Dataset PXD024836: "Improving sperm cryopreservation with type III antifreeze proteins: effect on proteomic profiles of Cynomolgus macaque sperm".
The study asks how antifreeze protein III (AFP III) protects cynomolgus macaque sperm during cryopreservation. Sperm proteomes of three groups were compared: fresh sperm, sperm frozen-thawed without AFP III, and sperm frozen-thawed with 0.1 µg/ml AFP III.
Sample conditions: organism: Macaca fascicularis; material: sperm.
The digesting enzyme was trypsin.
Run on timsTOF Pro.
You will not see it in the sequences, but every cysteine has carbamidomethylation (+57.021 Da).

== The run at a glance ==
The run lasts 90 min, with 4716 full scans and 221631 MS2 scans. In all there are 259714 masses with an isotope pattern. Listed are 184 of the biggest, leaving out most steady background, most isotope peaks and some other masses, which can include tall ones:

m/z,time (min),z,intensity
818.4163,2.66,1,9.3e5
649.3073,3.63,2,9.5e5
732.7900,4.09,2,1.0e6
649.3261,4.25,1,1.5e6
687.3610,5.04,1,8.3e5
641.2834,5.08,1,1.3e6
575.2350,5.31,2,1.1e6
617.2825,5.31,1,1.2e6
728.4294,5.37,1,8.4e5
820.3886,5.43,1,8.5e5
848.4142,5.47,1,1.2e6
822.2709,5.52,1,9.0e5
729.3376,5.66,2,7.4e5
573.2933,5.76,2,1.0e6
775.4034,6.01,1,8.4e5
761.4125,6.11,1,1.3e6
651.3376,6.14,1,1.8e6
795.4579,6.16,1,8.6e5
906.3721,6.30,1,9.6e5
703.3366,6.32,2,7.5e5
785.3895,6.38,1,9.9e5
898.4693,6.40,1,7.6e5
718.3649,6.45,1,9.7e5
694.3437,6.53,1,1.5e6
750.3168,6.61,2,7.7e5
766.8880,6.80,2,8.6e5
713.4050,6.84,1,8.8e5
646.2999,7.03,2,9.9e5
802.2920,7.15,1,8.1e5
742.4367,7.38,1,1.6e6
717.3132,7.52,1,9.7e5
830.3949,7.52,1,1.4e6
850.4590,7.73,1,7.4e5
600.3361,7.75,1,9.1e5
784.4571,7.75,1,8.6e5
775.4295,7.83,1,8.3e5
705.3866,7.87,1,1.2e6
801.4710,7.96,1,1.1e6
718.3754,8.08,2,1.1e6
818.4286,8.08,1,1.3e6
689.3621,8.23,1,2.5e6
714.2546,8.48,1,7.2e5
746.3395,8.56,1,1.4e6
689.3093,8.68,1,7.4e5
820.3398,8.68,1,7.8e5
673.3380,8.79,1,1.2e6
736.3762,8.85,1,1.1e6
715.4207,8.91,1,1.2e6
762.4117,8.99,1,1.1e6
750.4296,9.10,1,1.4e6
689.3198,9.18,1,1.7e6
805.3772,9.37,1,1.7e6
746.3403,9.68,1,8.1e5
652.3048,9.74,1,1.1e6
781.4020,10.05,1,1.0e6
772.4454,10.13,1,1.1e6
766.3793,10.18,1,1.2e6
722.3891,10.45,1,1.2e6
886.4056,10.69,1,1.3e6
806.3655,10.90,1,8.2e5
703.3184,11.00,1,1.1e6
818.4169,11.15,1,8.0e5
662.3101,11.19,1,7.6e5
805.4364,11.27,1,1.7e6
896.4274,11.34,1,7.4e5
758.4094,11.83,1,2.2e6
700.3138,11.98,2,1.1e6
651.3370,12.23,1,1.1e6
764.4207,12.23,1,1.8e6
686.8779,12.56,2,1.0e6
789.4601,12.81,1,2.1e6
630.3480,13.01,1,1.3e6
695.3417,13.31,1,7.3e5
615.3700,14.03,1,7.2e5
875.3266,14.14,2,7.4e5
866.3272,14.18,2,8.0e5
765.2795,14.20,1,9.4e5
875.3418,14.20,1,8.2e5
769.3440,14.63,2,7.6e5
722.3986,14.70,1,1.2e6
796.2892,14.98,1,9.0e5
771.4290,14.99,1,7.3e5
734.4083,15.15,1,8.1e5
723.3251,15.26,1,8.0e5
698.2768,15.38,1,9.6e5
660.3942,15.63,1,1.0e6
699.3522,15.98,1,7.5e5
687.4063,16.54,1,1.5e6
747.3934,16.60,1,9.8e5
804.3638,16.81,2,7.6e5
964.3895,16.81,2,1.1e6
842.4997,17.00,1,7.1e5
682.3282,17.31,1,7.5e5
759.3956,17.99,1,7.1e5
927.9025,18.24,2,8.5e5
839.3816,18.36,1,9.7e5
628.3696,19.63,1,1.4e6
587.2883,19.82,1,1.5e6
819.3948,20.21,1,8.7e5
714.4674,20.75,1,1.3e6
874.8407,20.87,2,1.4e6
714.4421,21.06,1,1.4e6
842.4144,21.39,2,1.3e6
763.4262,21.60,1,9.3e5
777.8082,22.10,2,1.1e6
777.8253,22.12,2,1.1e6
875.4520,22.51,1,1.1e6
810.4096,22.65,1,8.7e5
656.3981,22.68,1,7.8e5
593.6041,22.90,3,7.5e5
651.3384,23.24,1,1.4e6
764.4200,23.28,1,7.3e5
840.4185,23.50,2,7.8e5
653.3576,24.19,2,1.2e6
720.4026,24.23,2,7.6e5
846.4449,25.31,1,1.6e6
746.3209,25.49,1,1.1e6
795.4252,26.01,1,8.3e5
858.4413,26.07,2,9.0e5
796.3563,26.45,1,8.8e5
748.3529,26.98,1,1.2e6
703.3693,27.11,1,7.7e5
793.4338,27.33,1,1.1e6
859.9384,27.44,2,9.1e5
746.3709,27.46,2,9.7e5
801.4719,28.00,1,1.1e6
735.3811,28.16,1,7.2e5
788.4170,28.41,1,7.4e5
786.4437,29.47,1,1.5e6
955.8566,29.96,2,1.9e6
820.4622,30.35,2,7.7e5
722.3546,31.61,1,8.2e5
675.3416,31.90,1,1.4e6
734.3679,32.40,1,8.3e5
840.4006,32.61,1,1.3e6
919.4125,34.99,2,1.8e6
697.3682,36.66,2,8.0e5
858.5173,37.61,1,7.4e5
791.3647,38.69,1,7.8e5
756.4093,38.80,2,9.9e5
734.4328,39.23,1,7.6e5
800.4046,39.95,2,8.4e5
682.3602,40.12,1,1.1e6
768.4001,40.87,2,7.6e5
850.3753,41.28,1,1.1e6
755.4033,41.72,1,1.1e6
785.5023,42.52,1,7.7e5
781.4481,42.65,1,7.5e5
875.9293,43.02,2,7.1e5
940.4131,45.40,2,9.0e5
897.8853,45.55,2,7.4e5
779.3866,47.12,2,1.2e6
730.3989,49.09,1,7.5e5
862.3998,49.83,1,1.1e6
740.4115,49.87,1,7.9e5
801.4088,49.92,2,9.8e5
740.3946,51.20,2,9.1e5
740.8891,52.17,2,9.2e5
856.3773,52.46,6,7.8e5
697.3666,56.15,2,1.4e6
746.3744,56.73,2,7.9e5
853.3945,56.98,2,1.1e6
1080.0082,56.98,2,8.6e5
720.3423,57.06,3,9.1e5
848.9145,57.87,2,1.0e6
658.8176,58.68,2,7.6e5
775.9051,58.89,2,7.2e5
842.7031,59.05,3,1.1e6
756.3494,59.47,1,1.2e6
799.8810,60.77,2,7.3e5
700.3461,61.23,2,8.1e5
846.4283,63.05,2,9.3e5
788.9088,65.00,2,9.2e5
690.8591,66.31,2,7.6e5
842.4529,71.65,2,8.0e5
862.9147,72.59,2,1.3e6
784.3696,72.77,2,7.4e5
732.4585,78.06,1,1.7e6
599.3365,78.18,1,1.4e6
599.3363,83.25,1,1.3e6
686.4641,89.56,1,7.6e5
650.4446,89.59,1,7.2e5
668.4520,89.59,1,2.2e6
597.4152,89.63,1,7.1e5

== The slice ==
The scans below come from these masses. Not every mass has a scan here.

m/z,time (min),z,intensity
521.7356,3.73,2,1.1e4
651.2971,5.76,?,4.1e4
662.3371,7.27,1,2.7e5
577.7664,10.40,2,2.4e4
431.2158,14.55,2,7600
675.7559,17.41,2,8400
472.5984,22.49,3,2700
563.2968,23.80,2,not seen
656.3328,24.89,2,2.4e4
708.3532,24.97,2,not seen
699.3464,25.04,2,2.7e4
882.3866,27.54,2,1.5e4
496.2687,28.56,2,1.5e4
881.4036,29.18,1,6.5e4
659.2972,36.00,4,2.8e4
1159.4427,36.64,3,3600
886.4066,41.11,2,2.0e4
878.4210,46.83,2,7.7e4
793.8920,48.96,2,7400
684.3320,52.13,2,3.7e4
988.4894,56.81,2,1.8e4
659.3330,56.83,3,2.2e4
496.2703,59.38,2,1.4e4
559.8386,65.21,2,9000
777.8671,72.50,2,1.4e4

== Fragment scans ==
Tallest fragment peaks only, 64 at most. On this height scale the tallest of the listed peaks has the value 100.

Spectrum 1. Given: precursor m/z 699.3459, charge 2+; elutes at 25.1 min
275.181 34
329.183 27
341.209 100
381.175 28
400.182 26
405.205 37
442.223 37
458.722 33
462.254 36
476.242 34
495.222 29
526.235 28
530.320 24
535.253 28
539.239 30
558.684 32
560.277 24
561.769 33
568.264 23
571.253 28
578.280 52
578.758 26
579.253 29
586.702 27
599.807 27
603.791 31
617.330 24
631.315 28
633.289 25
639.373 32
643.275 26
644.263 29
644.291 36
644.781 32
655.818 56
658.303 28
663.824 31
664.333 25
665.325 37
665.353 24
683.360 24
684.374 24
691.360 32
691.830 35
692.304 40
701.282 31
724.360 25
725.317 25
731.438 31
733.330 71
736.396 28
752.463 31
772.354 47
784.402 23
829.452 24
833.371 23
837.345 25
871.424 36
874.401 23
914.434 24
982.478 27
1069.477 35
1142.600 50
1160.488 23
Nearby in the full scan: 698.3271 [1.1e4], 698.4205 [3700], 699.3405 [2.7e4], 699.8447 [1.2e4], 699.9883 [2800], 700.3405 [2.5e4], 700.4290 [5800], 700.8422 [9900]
Possible identities:
- AQAELLGAAD[Dehydrated]EATR, probability 0.35
Peak annotations: 476.242: y4, 644.291: y6, 772.354: y8, 599.807: y12^2+, 663.824: y13^2+, 400.182: b4, 683.360: b7, 665.353: b7-H2O, 736.396: b8-H2O

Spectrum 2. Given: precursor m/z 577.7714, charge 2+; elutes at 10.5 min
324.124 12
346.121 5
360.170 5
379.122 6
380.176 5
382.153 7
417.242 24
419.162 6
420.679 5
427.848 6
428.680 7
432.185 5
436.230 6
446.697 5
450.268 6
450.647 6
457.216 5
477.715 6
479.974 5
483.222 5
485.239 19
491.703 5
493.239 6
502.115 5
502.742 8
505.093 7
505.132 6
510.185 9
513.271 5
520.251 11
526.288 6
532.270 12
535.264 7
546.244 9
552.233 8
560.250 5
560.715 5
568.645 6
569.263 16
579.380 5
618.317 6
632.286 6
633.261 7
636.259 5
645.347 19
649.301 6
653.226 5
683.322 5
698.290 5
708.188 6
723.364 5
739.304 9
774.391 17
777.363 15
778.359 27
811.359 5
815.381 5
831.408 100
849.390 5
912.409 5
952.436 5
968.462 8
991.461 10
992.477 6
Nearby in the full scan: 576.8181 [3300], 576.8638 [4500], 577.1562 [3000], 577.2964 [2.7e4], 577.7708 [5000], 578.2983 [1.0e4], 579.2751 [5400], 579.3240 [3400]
Possible identities:
- DAHGELDLER, probability 0.99
Peak annotations: 417.242: y3, 532.270: y4, 645.347: y5, 774.391: y6, 831.408: y7, 968.462: y8, 520.251: y9^2+, 324.124: b3, 510.185: b5, 569.263: prec-NH3^2+

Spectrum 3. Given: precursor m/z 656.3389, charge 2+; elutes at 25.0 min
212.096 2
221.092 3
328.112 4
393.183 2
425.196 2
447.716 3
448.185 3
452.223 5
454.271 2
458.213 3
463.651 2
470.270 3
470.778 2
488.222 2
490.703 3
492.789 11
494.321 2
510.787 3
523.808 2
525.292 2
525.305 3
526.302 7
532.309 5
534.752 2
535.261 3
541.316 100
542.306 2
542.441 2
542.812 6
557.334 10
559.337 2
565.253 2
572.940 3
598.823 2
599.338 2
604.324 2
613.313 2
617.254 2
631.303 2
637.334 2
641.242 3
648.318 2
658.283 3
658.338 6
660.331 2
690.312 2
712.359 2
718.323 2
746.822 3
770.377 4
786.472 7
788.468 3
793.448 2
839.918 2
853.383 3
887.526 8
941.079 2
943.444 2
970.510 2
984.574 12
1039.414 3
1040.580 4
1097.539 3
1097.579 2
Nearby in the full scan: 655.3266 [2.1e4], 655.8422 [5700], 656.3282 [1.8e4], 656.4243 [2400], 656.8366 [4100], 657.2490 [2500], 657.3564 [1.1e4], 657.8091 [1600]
Possible identities:
- DDPPTTKPLTAR, probability 0.80
Peak annotations: 557.334: y5, 786.472: y7, 887.526: y8, 984.574: y9, 492.789: y9^2+, 541.316: y10^2+, 598.823: y11^2+, 328.112: b3, 532.309: y10-H2O^2+

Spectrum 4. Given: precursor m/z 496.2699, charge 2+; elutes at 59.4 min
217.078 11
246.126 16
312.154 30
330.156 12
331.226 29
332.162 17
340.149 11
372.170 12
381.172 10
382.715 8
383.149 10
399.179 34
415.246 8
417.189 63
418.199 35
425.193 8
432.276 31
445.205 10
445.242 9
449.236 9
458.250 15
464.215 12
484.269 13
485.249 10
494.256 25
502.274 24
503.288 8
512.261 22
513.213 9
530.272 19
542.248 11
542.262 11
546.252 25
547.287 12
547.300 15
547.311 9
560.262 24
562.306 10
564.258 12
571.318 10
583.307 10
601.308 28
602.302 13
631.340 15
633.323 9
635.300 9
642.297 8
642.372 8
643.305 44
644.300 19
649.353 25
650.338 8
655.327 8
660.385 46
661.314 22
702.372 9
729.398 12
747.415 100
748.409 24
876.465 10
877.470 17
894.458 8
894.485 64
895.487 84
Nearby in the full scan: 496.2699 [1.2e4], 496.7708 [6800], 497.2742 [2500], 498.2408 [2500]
Possible identities:
- PFSLDTLAK, probability 0.99
Peak annotations: 331.226: y3, 432.276: y4, 547.311: y5, 660.385: y6, 747.415: y7, 894.485: y8, 332.162: b3, 445.242: b4, 560.262: b5, 661.314: b6, 415.246: y4-NH3, 530.272: y5-NH3, 642.372: y6-H2O, 729.398: y7-H2O, 876.465: y8-H2O, 877.470: y8-NH3, 542.262: b5-H2O, 643.305: b6-H2O, 633.323: a6

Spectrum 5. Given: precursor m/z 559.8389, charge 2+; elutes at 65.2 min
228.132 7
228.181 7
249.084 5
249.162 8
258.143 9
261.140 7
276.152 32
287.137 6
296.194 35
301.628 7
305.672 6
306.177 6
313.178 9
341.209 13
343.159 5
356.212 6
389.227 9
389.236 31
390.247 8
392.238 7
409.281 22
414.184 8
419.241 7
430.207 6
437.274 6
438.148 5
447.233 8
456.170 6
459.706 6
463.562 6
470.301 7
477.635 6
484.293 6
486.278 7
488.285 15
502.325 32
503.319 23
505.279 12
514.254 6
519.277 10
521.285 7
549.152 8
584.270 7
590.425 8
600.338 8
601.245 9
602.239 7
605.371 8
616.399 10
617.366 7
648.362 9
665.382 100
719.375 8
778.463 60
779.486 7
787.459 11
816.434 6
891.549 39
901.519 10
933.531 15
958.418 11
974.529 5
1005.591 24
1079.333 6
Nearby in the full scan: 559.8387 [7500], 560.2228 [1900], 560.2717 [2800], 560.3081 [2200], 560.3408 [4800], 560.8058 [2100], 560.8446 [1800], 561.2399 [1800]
Possible identities:
- LNIIYLLEK, probability 0.99
Peak annotations: 276.152: y2, 389.236: y3, 665.382: y5, 778.463: y6, 891.549: y7, 1005.591: y8, 228.132: b2, 617.366: b5, 258.143: y2-H2O, 437.274: b4-NH3, 600.338: b5-NH3, 356.212: internal-LLE, 503.319: internal-IIYL, 519.277: internal-YLLE

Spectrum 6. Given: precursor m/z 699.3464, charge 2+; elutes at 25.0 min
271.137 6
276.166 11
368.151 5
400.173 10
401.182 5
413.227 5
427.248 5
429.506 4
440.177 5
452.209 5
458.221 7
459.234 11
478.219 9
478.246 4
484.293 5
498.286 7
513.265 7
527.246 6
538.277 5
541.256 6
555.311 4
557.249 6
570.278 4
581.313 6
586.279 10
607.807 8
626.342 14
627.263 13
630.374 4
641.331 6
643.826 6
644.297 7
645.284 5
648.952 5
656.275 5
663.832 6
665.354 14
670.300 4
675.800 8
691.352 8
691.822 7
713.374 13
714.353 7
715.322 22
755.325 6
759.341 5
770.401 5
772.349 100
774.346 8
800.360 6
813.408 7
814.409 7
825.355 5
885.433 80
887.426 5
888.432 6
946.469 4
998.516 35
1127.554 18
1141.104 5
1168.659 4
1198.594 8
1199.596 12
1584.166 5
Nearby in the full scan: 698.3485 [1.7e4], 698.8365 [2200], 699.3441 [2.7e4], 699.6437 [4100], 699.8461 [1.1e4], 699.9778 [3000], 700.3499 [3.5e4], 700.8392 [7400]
Possible identities:
- AQAELLGAAD[Dehydrated]EATR, probability 0.40
- AQAELLGAADE[Dehydrated]ATR, probability 0.30
- AQAELLGAADEAT[Dehydrated]R, probability 0.15
The peaks do not settle the modification site.
Peak annotations (top candidate): 276.166: y2, 644.297: y6, 715.322: y7, 772.349: y8, 885.433: y9, 998.516: y10, 1127.554: y11, 1198.594: y12, 663.832: y13^2+, 271.137: b3, 400.173: b4, 513.265: b5, 626.342: b6, 627.263: y6-NH3, 755.325: y8-NH3, 665.354: b7-H2O, 427.248: internal-AELL

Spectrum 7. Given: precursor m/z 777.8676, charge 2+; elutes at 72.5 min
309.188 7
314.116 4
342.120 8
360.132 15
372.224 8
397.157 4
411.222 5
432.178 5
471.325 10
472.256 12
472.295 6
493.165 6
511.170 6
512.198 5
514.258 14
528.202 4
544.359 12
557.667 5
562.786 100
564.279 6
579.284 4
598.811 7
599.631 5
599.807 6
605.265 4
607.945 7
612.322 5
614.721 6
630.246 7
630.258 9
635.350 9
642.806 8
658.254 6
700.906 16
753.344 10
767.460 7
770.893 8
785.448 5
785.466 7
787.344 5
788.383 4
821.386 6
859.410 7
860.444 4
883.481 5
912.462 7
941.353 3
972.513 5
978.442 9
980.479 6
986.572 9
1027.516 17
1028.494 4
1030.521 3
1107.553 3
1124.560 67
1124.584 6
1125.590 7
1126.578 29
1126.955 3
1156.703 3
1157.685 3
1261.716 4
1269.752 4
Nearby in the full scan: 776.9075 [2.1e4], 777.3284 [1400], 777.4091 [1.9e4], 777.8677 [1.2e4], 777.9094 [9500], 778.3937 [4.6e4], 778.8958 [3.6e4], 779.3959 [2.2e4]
Possible identities:
- [Acetyl]-MWAPPAAIMGDGPAK, probability 0.90
Peak annotations: 372.224: y4, 788.383: y8, 859.410: y9, 1027.516: y11, 514.258: y11^2+, 1124.584: y12, 562.786: y12^2+, 360.132: b2, 912.462: y10-H2O, 1107.553: y12-NH3, 342.120: b2-H2O, 1125.590: y12 isotope

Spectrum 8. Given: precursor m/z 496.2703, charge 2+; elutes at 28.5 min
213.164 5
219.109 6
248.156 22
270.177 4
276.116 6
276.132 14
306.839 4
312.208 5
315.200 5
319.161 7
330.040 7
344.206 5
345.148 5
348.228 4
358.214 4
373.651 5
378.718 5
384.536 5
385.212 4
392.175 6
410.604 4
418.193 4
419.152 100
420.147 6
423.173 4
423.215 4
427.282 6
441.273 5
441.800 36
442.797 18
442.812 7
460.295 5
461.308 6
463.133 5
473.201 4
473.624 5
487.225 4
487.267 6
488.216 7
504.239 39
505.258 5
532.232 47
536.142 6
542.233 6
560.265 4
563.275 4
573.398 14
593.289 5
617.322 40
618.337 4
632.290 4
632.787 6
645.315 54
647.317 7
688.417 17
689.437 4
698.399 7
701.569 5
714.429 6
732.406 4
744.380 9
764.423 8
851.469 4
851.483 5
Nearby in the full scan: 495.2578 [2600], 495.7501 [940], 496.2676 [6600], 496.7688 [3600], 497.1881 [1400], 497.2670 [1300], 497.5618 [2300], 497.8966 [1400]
Possible identities:
- GT[Dehydrated]YDILVTK, probability 0.90
Peak annotations: 248.156: y2, 573.398: y5, 688.417: y6, 851.483: y7, 419.152: b4, 532.232: b5, 645.315: b6, 744.380: b7, 276.132: a3, 504.239: a5, 617.322: a6, 487.267: prec-H2O^2+, 392.175: internal-YDI, 505.258: internal-YDIL

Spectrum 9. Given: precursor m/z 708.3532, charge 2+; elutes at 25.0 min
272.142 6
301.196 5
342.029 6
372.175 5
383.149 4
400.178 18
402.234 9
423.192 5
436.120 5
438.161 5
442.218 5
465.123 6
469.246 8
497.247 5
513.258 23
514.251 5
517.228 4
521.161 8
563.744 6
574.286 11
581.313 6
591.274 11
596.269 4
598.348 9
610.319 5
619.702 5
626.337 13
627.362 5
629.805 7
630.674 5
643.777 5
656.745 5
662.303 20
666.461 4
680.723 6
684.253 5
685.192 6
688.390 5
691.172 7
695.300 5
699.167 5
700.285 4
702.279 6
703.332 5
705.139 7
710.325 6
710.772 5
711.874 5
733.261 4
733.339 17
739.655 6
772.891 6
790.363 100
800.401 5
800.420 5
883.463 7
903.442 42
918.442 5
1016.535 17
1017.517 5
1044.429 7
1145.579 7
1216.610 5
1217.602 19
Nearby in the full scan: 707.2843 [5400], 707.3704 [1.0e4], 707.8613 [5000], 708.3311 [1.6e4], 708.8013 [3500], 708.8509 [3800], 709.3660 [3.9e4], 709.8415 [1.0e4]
Possible identities:
- AQAELLGAADEATR, probability 0.99
Peak annotations: 591.274: y5, 662.303: y6, 733.339: y7, 790.363: y8, 903.442: y9, 1016.535: y10, 1145.579: y11, 1216.610: y12, 400.178: b4, 513.258: b5, 626.337: b6, 383.149: b4-NH3, 598.348: a6

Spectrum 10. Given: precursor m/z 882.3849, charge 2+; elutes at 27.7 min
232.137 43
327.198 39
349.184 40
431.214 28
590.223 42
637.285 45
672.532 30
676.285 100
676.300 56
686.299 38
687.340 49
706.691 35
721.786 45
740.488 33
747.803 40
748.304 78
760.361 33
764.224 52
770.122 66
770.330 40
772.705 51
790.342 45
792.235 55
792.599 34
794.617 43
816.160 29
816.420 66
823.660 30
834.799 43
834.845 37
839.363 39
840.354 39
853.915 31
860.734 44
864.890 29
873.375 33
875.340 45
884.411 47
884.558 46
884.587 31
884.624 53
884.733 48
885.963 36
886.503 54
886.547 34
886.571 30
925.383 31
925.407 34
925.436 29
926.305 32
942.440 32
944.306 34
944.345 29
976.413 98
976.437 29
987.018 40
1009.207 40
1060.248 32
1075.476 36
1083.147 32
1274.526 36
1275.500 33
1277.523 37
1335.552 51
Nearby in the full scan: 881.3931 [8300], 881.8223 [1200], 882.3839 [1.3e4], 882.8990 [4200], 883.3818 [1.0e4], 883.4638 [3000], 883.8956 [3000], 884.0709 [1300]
Possible identities:
- VGICGSDVHYWEEGR, probability 0.90
Peak annotations: 232.137: y2, 676.300: y5, 839.363: y6, 976.437: y7, 1075.476: y8, 1277.523: y10, 747.803: y12^2+, 925.407: b9, 770.330: b8-H2O, 873.375: prec-H2O^2+

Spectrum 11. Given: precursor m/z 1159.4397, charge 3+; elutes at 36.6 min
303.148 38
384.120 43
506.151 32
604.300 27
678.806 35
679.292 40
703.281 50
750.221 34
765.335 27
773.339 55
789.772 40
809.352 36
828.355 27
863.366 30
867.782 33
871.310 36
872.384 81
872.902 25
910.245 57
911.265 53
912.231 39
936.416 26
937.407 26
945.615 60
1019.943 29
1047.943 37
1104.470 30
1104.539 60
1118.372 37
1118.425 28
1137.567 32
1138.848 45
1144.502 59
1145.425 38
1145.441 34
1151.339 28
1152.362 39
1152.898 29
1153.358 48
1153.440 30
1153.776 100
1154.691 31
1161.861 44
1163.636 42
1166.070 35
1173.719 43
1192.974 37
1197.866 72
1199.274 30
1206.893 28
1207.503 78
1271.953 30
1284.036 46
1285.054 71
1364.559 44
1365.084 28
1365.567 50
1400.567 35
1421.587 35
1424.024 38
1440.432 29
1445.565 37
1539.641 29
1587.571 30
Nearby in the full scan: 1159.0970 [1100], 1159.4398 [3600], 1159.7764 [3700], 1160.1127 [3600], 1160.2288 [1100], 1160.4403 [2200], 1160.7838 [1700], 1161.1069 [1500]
Possible identities: none found

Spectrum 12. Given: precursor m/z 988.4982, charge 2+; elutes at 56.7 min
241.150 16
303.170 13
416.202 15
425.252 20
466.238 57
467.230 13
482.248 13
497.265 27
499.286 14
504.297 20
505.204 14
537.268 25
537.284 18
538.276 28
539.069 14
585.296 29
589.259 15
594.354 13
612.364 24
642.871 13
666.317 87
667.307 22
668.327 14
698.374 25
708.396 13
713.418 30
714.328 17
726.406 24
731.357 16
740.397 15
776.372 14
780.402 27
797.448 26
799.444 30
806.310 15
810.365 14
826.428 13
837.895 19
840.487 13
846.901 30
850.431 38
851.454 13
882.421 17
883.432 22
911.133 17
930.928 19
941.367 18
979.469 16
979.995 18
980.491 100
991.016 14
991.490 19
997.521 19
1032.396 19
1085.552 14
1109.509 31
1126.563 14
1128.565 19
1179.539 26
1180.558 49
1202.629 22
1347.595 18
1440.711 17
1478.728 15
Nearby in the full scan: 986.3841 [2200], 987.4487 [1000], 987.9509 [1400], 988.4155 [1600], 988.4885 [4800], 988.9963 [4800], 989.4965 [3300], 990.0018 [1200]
Possible identities:
- IVATNLNAAEEALEAYQR, probability 0.99
Peak annotations: 303.170: y2, 466.238: y3, 537.284: y4, 666.317: y5, 850.431: y7, 979.469: y8, 1179.539: y10, 846.901: y15^2+, 882.421: y16^2+, 499.286: b5, 612.364: b6, 726.406: b7, 797.448: b8, 997.521: b10, 1126.563: b11, 1347.595: y12-NH3, 837.895: y15-H2O^2+, 482.248: b5-NH3, 594.354: b6-H2O, 708.396: b7-H2O, 780.402: b8-NH3, 851.454: b9-NH3, 980.491: b10-NH3, 1180.558: b12-NH3, 979.995: prec-NH3^2+

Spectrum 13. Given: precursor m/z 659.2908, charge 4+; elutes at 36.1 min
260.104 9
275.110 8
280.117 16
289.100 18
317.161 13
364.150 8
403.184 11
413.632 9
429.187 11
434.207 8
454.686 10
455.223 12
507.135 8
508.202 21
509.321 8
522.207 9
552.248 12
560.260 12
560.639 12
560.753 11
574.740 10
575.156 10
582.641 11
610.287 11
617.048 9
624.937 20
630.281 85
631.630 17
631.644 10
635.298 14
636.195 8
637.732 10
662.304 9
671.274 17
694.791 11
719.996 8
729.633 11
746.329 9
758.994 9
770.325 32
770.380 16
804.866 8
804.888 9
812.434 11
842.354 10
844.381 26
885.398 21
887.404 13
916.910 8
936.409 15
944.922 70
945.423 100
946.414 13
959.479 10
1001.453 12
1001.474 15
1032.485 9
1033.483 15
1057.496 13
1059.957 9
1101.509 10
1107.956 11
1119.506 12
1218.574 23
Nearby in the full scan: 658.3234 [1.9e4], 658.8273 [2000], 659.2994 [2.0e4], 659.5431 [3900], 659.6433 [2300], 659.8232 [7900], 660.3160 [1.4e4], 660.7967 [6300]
Possible identities:
- GMGVCQLPGESHYVSFDGSNHSIR, probability 0.90
Peak annotations: 770.380: y7, 885.398: y8, 1032.485: y9, 1119.506: y10, 560.260: y10^2+, 1218.574: y11, 944.922: y17^2+, 630.281: y17^3+, 1001.474: y18^2+, 746.329: b7, 434.207: y8-H2O^2+, 1101.509: y10-H2O, 887.404: y16-H2O^2+, 936.409: y17-NH3^2+, 671.274: internal-PGESHY, 945.423: y17^2+ isotope

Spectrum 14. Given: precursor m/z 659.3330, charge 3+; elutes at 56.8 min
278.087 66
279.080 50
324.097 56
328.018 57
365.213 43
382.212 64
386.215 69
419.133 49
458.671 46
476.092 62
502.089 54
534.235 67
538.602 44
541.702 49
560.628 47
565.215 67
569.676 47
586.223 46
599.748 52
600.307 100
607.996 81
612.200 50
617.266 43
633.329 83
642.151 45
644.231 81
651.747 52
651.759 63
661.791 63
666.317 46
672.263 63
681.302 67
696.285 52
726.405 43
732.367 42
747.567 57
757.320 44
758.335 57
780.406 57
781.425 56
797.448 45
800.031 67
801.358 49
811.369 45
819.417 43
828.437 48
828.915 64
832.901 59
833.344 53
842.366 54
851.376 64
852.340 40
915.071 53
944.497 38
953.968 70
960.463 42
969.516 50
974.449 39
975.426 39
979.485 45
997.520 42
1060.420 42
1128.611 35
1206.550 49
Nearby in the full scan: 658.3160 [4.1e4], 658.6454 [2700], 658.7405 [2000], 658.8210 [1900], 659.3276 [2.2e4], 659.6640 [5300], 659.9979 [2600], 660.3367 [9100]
Same neutral mass as scan 12, at another charge and at about the same time. Recurring here: scan 12's b7, b8, b10, y5 and y8.
Possible identities:
- IVATNLNAAEEALEAYQR, probability 0.60
Peak annotations: 666.317: y5, 979.485: y8, 726.405: b7, 797.448: b8, 997.520: b10, 780.406: b8-NH3

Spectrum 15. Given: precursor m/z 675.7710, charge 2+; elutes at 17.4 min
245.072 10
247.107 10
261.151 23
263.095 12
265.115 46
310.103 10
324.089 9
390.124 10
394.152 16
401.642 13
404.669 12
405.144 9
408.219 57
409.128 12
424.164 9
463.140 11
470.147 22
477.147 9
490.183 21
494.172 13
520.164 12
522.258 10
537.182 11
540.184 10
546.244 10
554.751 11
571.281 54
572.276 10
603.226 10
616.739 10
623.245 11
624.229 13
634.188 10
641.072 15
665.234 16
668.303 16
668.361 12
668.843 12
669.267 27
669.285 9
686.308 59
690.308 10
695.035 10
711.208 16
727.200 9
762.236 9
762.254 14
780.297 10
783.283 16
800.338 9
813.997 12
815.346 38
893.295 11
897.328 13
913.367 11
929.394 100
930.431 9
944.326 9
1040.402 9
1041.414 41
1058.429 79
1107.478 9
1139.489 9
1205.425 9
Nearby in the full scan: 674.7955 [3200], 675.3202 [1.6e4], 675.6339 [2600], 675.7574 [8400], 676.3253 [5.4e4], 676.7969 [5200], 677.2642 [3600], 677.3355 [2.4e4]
Possible identities:
- EYENEDYFNK, probability 0.99
Peak annotations: 261.151: y2, 408.219: y3, 571.281: y4, 686.308: y5, 815.346: y6, 929.394: y7, 1058.429: y8, 665.234: b5, 669.285: y5-NH3, 762.254: b6-H2O, 265.115: a2, 394.152: a3, 245.072: internal-ED

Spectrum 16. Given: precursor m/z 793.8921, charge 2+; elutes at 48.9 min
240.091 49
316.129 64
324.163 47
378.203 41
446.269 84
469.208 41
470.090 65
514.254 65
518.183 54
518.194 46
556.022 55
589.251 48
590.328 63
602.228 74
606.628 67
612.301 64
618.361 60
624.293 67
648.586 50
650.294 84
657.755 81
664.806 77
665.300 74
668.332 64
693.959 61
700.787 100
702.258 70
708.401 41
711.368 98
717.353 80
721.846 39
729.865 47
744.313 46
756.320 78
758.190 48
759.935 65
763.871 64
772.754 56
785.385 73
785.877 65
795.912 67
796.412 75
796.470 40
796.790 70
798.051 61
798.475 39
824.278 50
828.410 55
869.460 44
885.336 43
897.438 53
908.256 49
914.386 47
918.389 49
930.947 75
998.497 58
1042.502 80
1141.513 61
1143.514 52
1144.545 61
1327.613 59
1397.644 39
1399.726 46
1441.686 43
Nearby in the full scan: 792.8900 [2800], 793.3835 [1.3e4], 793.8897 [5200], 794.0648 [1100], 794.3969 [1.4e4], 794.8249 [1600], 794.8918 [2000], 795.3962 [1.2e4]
Possible identities:
- TQRPEVWEDWLK, probability 0.70
Peak annotations: 446.269: y3, 612.301: b5, 711.368: b6, 897.438: b7, 1141.513: b9, 785.385: prec-NH3^2+

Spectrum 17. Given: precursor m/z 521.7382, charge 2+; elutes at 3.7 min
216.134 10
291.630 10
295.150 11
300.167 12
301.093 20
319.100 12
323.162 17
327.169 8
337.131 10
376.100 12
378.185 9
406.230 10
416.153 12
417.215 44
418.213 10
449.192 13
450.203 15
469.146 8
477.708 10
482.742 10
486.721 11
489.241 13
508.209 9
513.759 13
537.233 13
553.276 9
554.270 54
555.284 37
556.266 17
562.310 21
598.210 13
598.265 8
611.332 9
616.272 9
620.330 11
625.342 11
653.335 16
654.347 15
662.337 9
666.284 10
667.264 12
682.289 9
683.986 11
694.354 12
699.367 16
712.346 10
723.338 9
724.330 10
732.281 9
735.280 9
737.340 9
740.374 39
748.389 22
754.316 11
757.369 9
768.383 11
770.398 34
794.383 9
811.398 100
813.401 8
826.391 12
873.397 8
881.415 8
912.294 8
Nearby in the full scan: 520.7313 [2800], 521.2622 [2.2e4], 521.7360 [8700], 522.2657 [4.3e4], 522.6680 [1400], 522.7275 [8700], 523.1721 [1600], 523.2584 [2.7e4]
Possible identities:
- ACASVHGANR, probability 0.99
Peak annotations: 417.215: y4, 554.270: y5, 653.335: y6, 327.169: y6^2+, 740.374: y7, 811.398: y8, 754.316: b8, 723.338: y7-NH3, 794.383: y8-NH3, 477.708: y9-NH3^2+

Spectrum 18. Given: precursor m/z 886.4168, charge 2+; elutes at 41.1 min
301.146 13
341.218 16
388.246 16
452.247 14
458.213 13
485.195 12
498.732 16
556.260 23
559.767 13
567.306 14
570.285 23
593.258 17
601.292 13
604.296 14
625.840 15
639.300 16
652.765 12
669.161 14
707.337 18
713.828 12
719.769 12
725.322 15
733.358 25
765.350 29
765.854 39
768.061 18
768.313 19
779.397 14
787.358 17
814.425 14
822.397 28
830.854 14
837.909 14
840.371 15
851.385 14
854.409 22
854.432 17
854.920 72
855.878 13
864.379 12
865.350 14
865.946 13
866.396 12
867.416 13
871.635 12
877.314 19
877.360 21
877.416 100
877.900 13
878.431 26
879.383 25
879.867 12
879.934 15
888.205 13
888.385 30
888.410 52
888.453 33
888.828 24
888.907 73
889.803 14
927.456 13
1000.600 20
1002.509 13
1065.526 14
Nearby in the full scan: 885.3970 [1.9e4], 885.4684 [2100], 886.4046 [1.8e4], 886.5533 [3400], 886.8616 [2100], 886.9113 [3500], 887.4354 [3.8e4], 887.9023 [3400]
Possible identities: unknown

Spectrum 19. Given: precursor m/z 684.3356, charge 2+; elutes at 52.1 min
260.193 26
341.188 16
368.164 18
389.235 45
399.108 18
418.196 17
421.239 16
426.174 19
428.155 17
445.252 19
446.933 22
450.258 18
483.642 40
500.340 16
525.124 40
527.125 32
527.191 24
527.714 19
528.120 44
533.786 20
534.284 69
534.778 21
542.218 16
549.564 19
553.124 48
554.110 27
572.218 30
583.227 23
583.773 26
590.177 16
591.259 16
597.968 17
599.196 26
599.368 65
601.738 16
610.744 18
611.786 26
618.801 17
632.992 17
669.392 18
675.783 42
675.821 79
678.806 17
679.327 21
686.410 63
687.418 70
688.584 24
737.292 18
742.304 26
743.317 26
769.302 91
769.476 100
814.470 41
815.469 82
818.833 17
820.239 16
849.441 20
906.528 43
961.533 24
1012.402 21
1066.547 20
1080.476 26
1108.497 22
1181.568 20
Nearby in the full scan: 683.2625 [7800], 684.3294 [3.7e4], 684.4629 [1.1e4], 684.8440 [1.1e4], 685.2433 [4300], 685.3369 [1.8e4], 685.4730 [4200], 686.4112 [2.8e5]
Possible identities:
- WDCHGLPIEIK, probability 0.99
Peak annotations: 260.193: y2, 389.235: y3, 599.368: y5, 769.476: y7, 906.528: y8, 1066.547: y9, 533.786: y9^2+, 1181.568: y10, 599.196: b4, 769.302: b6, 1108.497: b9, 445.252: y8-NH3^2+, 1080.476: a9, 675.821: prec-NH3^2+

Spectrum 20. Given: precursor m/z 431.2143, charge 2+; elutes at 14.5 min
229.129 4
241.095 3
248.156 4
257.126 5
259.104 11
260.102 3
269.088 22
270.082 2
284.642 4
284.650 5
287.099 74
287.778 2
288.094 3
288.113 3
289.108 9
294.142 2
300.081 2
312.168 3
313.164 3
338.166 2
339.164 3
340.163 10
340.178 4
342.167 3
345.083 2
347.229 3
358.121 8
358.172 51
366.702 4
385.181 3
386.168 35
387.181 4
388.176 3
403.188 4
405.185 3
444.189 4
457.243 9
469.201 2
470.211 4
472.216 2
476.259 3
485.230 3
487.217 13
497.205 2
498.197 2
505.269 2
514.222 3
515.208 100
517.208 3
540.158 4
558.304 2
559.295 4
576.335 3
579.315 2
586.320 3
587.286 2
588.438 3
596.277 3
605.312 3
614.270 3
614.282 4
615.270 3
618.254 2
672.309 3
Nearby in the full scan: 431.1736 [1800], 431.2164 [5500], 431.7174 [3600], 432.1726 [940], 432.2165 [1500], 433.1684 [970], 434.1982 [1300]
Possible identities: no reliable match

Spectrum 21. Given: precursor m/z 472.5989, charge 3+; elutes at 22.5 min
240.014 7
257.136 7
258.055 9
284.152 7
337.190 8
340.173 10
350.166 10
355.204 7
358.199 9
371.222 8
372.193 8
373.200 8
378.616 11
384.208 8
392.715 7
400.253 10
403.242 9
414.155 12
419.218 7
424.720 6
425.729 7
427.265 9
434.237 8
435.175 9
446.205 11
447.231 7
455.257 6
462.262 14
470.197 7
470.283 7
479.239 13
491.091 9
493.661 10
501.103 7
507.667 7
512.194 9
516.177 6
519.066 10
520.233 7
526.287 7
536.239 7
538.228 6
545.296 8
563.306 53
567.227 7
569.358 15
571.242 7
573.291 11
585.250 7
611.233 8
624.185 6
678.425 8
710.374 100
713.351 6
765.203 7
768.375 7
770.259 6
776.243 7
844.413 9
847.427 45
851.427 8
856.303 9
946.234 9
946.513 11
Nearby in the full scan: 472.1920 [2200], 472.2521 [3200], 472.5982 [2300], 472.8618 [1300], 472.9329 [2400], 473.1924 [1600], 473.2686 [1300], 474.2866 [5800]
Possible identities:
- KIEVVHFTSLSR, probability 0.99
Peak annotations: 462.262: y4, 563.306: y5, 710.374: y6, 847.427: y7, 371.222: b3, 569.358: b5, 358.199: y3-NH3, 545.296: y5-H2O

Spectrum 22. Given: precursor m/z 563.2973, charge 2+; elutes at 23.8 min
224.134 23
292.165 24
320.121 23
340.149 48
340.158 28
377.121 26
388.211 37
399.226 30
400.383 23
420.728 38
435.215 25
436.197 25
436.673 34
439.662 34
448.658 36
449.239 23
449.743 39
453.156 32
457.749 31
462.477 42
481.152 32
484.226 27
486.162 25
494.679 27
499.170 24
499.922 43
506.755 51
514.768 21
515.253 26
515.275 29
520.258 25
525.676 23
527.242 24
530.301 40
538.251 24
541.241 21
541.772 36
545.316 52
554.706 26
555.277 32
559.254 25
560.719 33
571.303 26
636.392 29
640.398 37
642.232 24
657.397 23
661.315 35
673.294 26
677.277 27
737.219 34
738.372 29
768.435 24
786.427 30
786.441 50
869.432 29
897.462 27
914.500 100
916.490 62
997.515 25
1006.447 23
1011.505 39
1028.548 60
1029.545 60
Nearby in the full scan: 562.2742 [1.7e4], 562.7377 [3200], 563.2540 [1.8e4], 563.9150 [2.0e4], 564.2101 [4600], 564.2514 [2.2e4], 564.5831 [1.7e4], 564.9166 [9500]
Possible identities:
- PNQELRPGSK, probability 0.75
Peak annotations: 388.211: y4, 657.397: y6, 786.441: y7, 914.500: y8, 457.749: y8^2+, 1028.548: y9, 514.768: y9^2+, 340.158: b3, 738.372: b6, 768.435: y7-H2O, 897.462: y8-NH3, 449.239: y8-NH3^2+, 1011.505: y9-NH3, 1029.545: y9 isotope

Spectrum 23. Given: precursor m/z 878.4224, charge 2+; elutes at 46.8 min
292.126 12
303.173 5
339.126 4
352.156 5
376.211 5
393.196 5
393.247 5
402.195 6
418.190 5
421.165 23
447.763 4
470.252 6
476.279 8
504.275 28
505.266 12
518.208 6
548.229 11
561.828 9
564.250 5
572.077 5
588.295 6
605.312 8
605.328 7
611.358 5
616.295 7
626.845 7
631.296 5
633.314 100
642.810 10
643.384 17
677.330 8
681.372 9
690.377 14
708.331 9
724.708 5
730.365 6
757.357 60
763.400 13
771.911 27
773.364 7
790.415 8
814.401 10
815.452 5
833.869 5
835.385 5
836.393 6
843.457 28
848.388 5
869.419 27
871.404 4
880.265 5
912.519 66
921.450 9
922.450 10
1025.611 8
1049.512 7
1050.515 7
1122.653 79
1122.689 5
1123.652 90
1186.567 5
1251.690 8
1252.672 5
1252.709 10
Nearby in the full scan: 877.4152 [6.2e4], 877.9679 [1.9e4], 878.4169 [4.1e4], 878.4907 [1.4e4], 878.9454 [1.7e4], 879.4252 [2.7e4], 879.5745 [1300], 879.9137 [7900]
Possible identities:
- ELPETHQMLLQTCR, probability 0.90
Peak annotations: 564.250: y4, 677.330: y5, 790.415: y6, 921.450: y7, 1049.512: y8, 1186.567: y9, 757.357: y12^2+, 835.385: b7, 869.419: prec-H2O^2+, 922.450: y7 isotope, 1050.515: y8 isotope

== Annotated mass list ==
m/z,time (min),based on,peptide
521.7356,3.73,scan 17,ACASVHGANR
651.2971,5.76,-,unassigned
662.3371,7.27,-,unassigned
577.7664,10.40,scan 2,DAHGELDLER
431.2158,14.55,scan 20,unassigned
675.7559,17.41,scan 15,EYENEDYFNK
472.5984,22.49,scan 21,KIEVVHFTSLSR
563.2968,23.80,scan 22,PNQELRPGSK (uncertain)
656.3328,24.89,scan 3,DDPPTTKPLTAR (uncertain)
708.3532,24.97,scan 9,AQAELLGAADEATR
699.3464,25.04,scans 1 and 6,AQAELLGAAD[Dehydrated]EATR (site uncertain)
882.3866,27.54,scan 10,VGICGSDVHYWEEGR
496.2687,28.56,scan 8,GT[Dehydrated]YDILVTK
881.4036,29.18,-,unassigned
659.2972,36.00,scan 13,GMGVCQLPGESHYVSFDGSNHSIR
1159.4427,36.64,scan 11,unassigned
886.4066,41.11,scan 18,unassigned
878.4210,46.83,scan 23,ELPETHQMLLQTCR
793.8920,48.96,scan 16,TQRPEVWEDWLK (uncertain)
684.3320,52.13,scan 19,WDCHGLPIEIK
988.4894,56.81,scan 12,IVATNLNAAEEALEAYQR
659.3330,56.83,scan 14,IVATNLNAAEEALEAYQR (uncertain)
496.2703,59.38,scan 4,PFSLDTLAK
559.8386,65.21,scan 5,LNIIYLLEK
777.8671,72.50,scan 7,[Acetyl]-MWAPPAAIMGDGPAK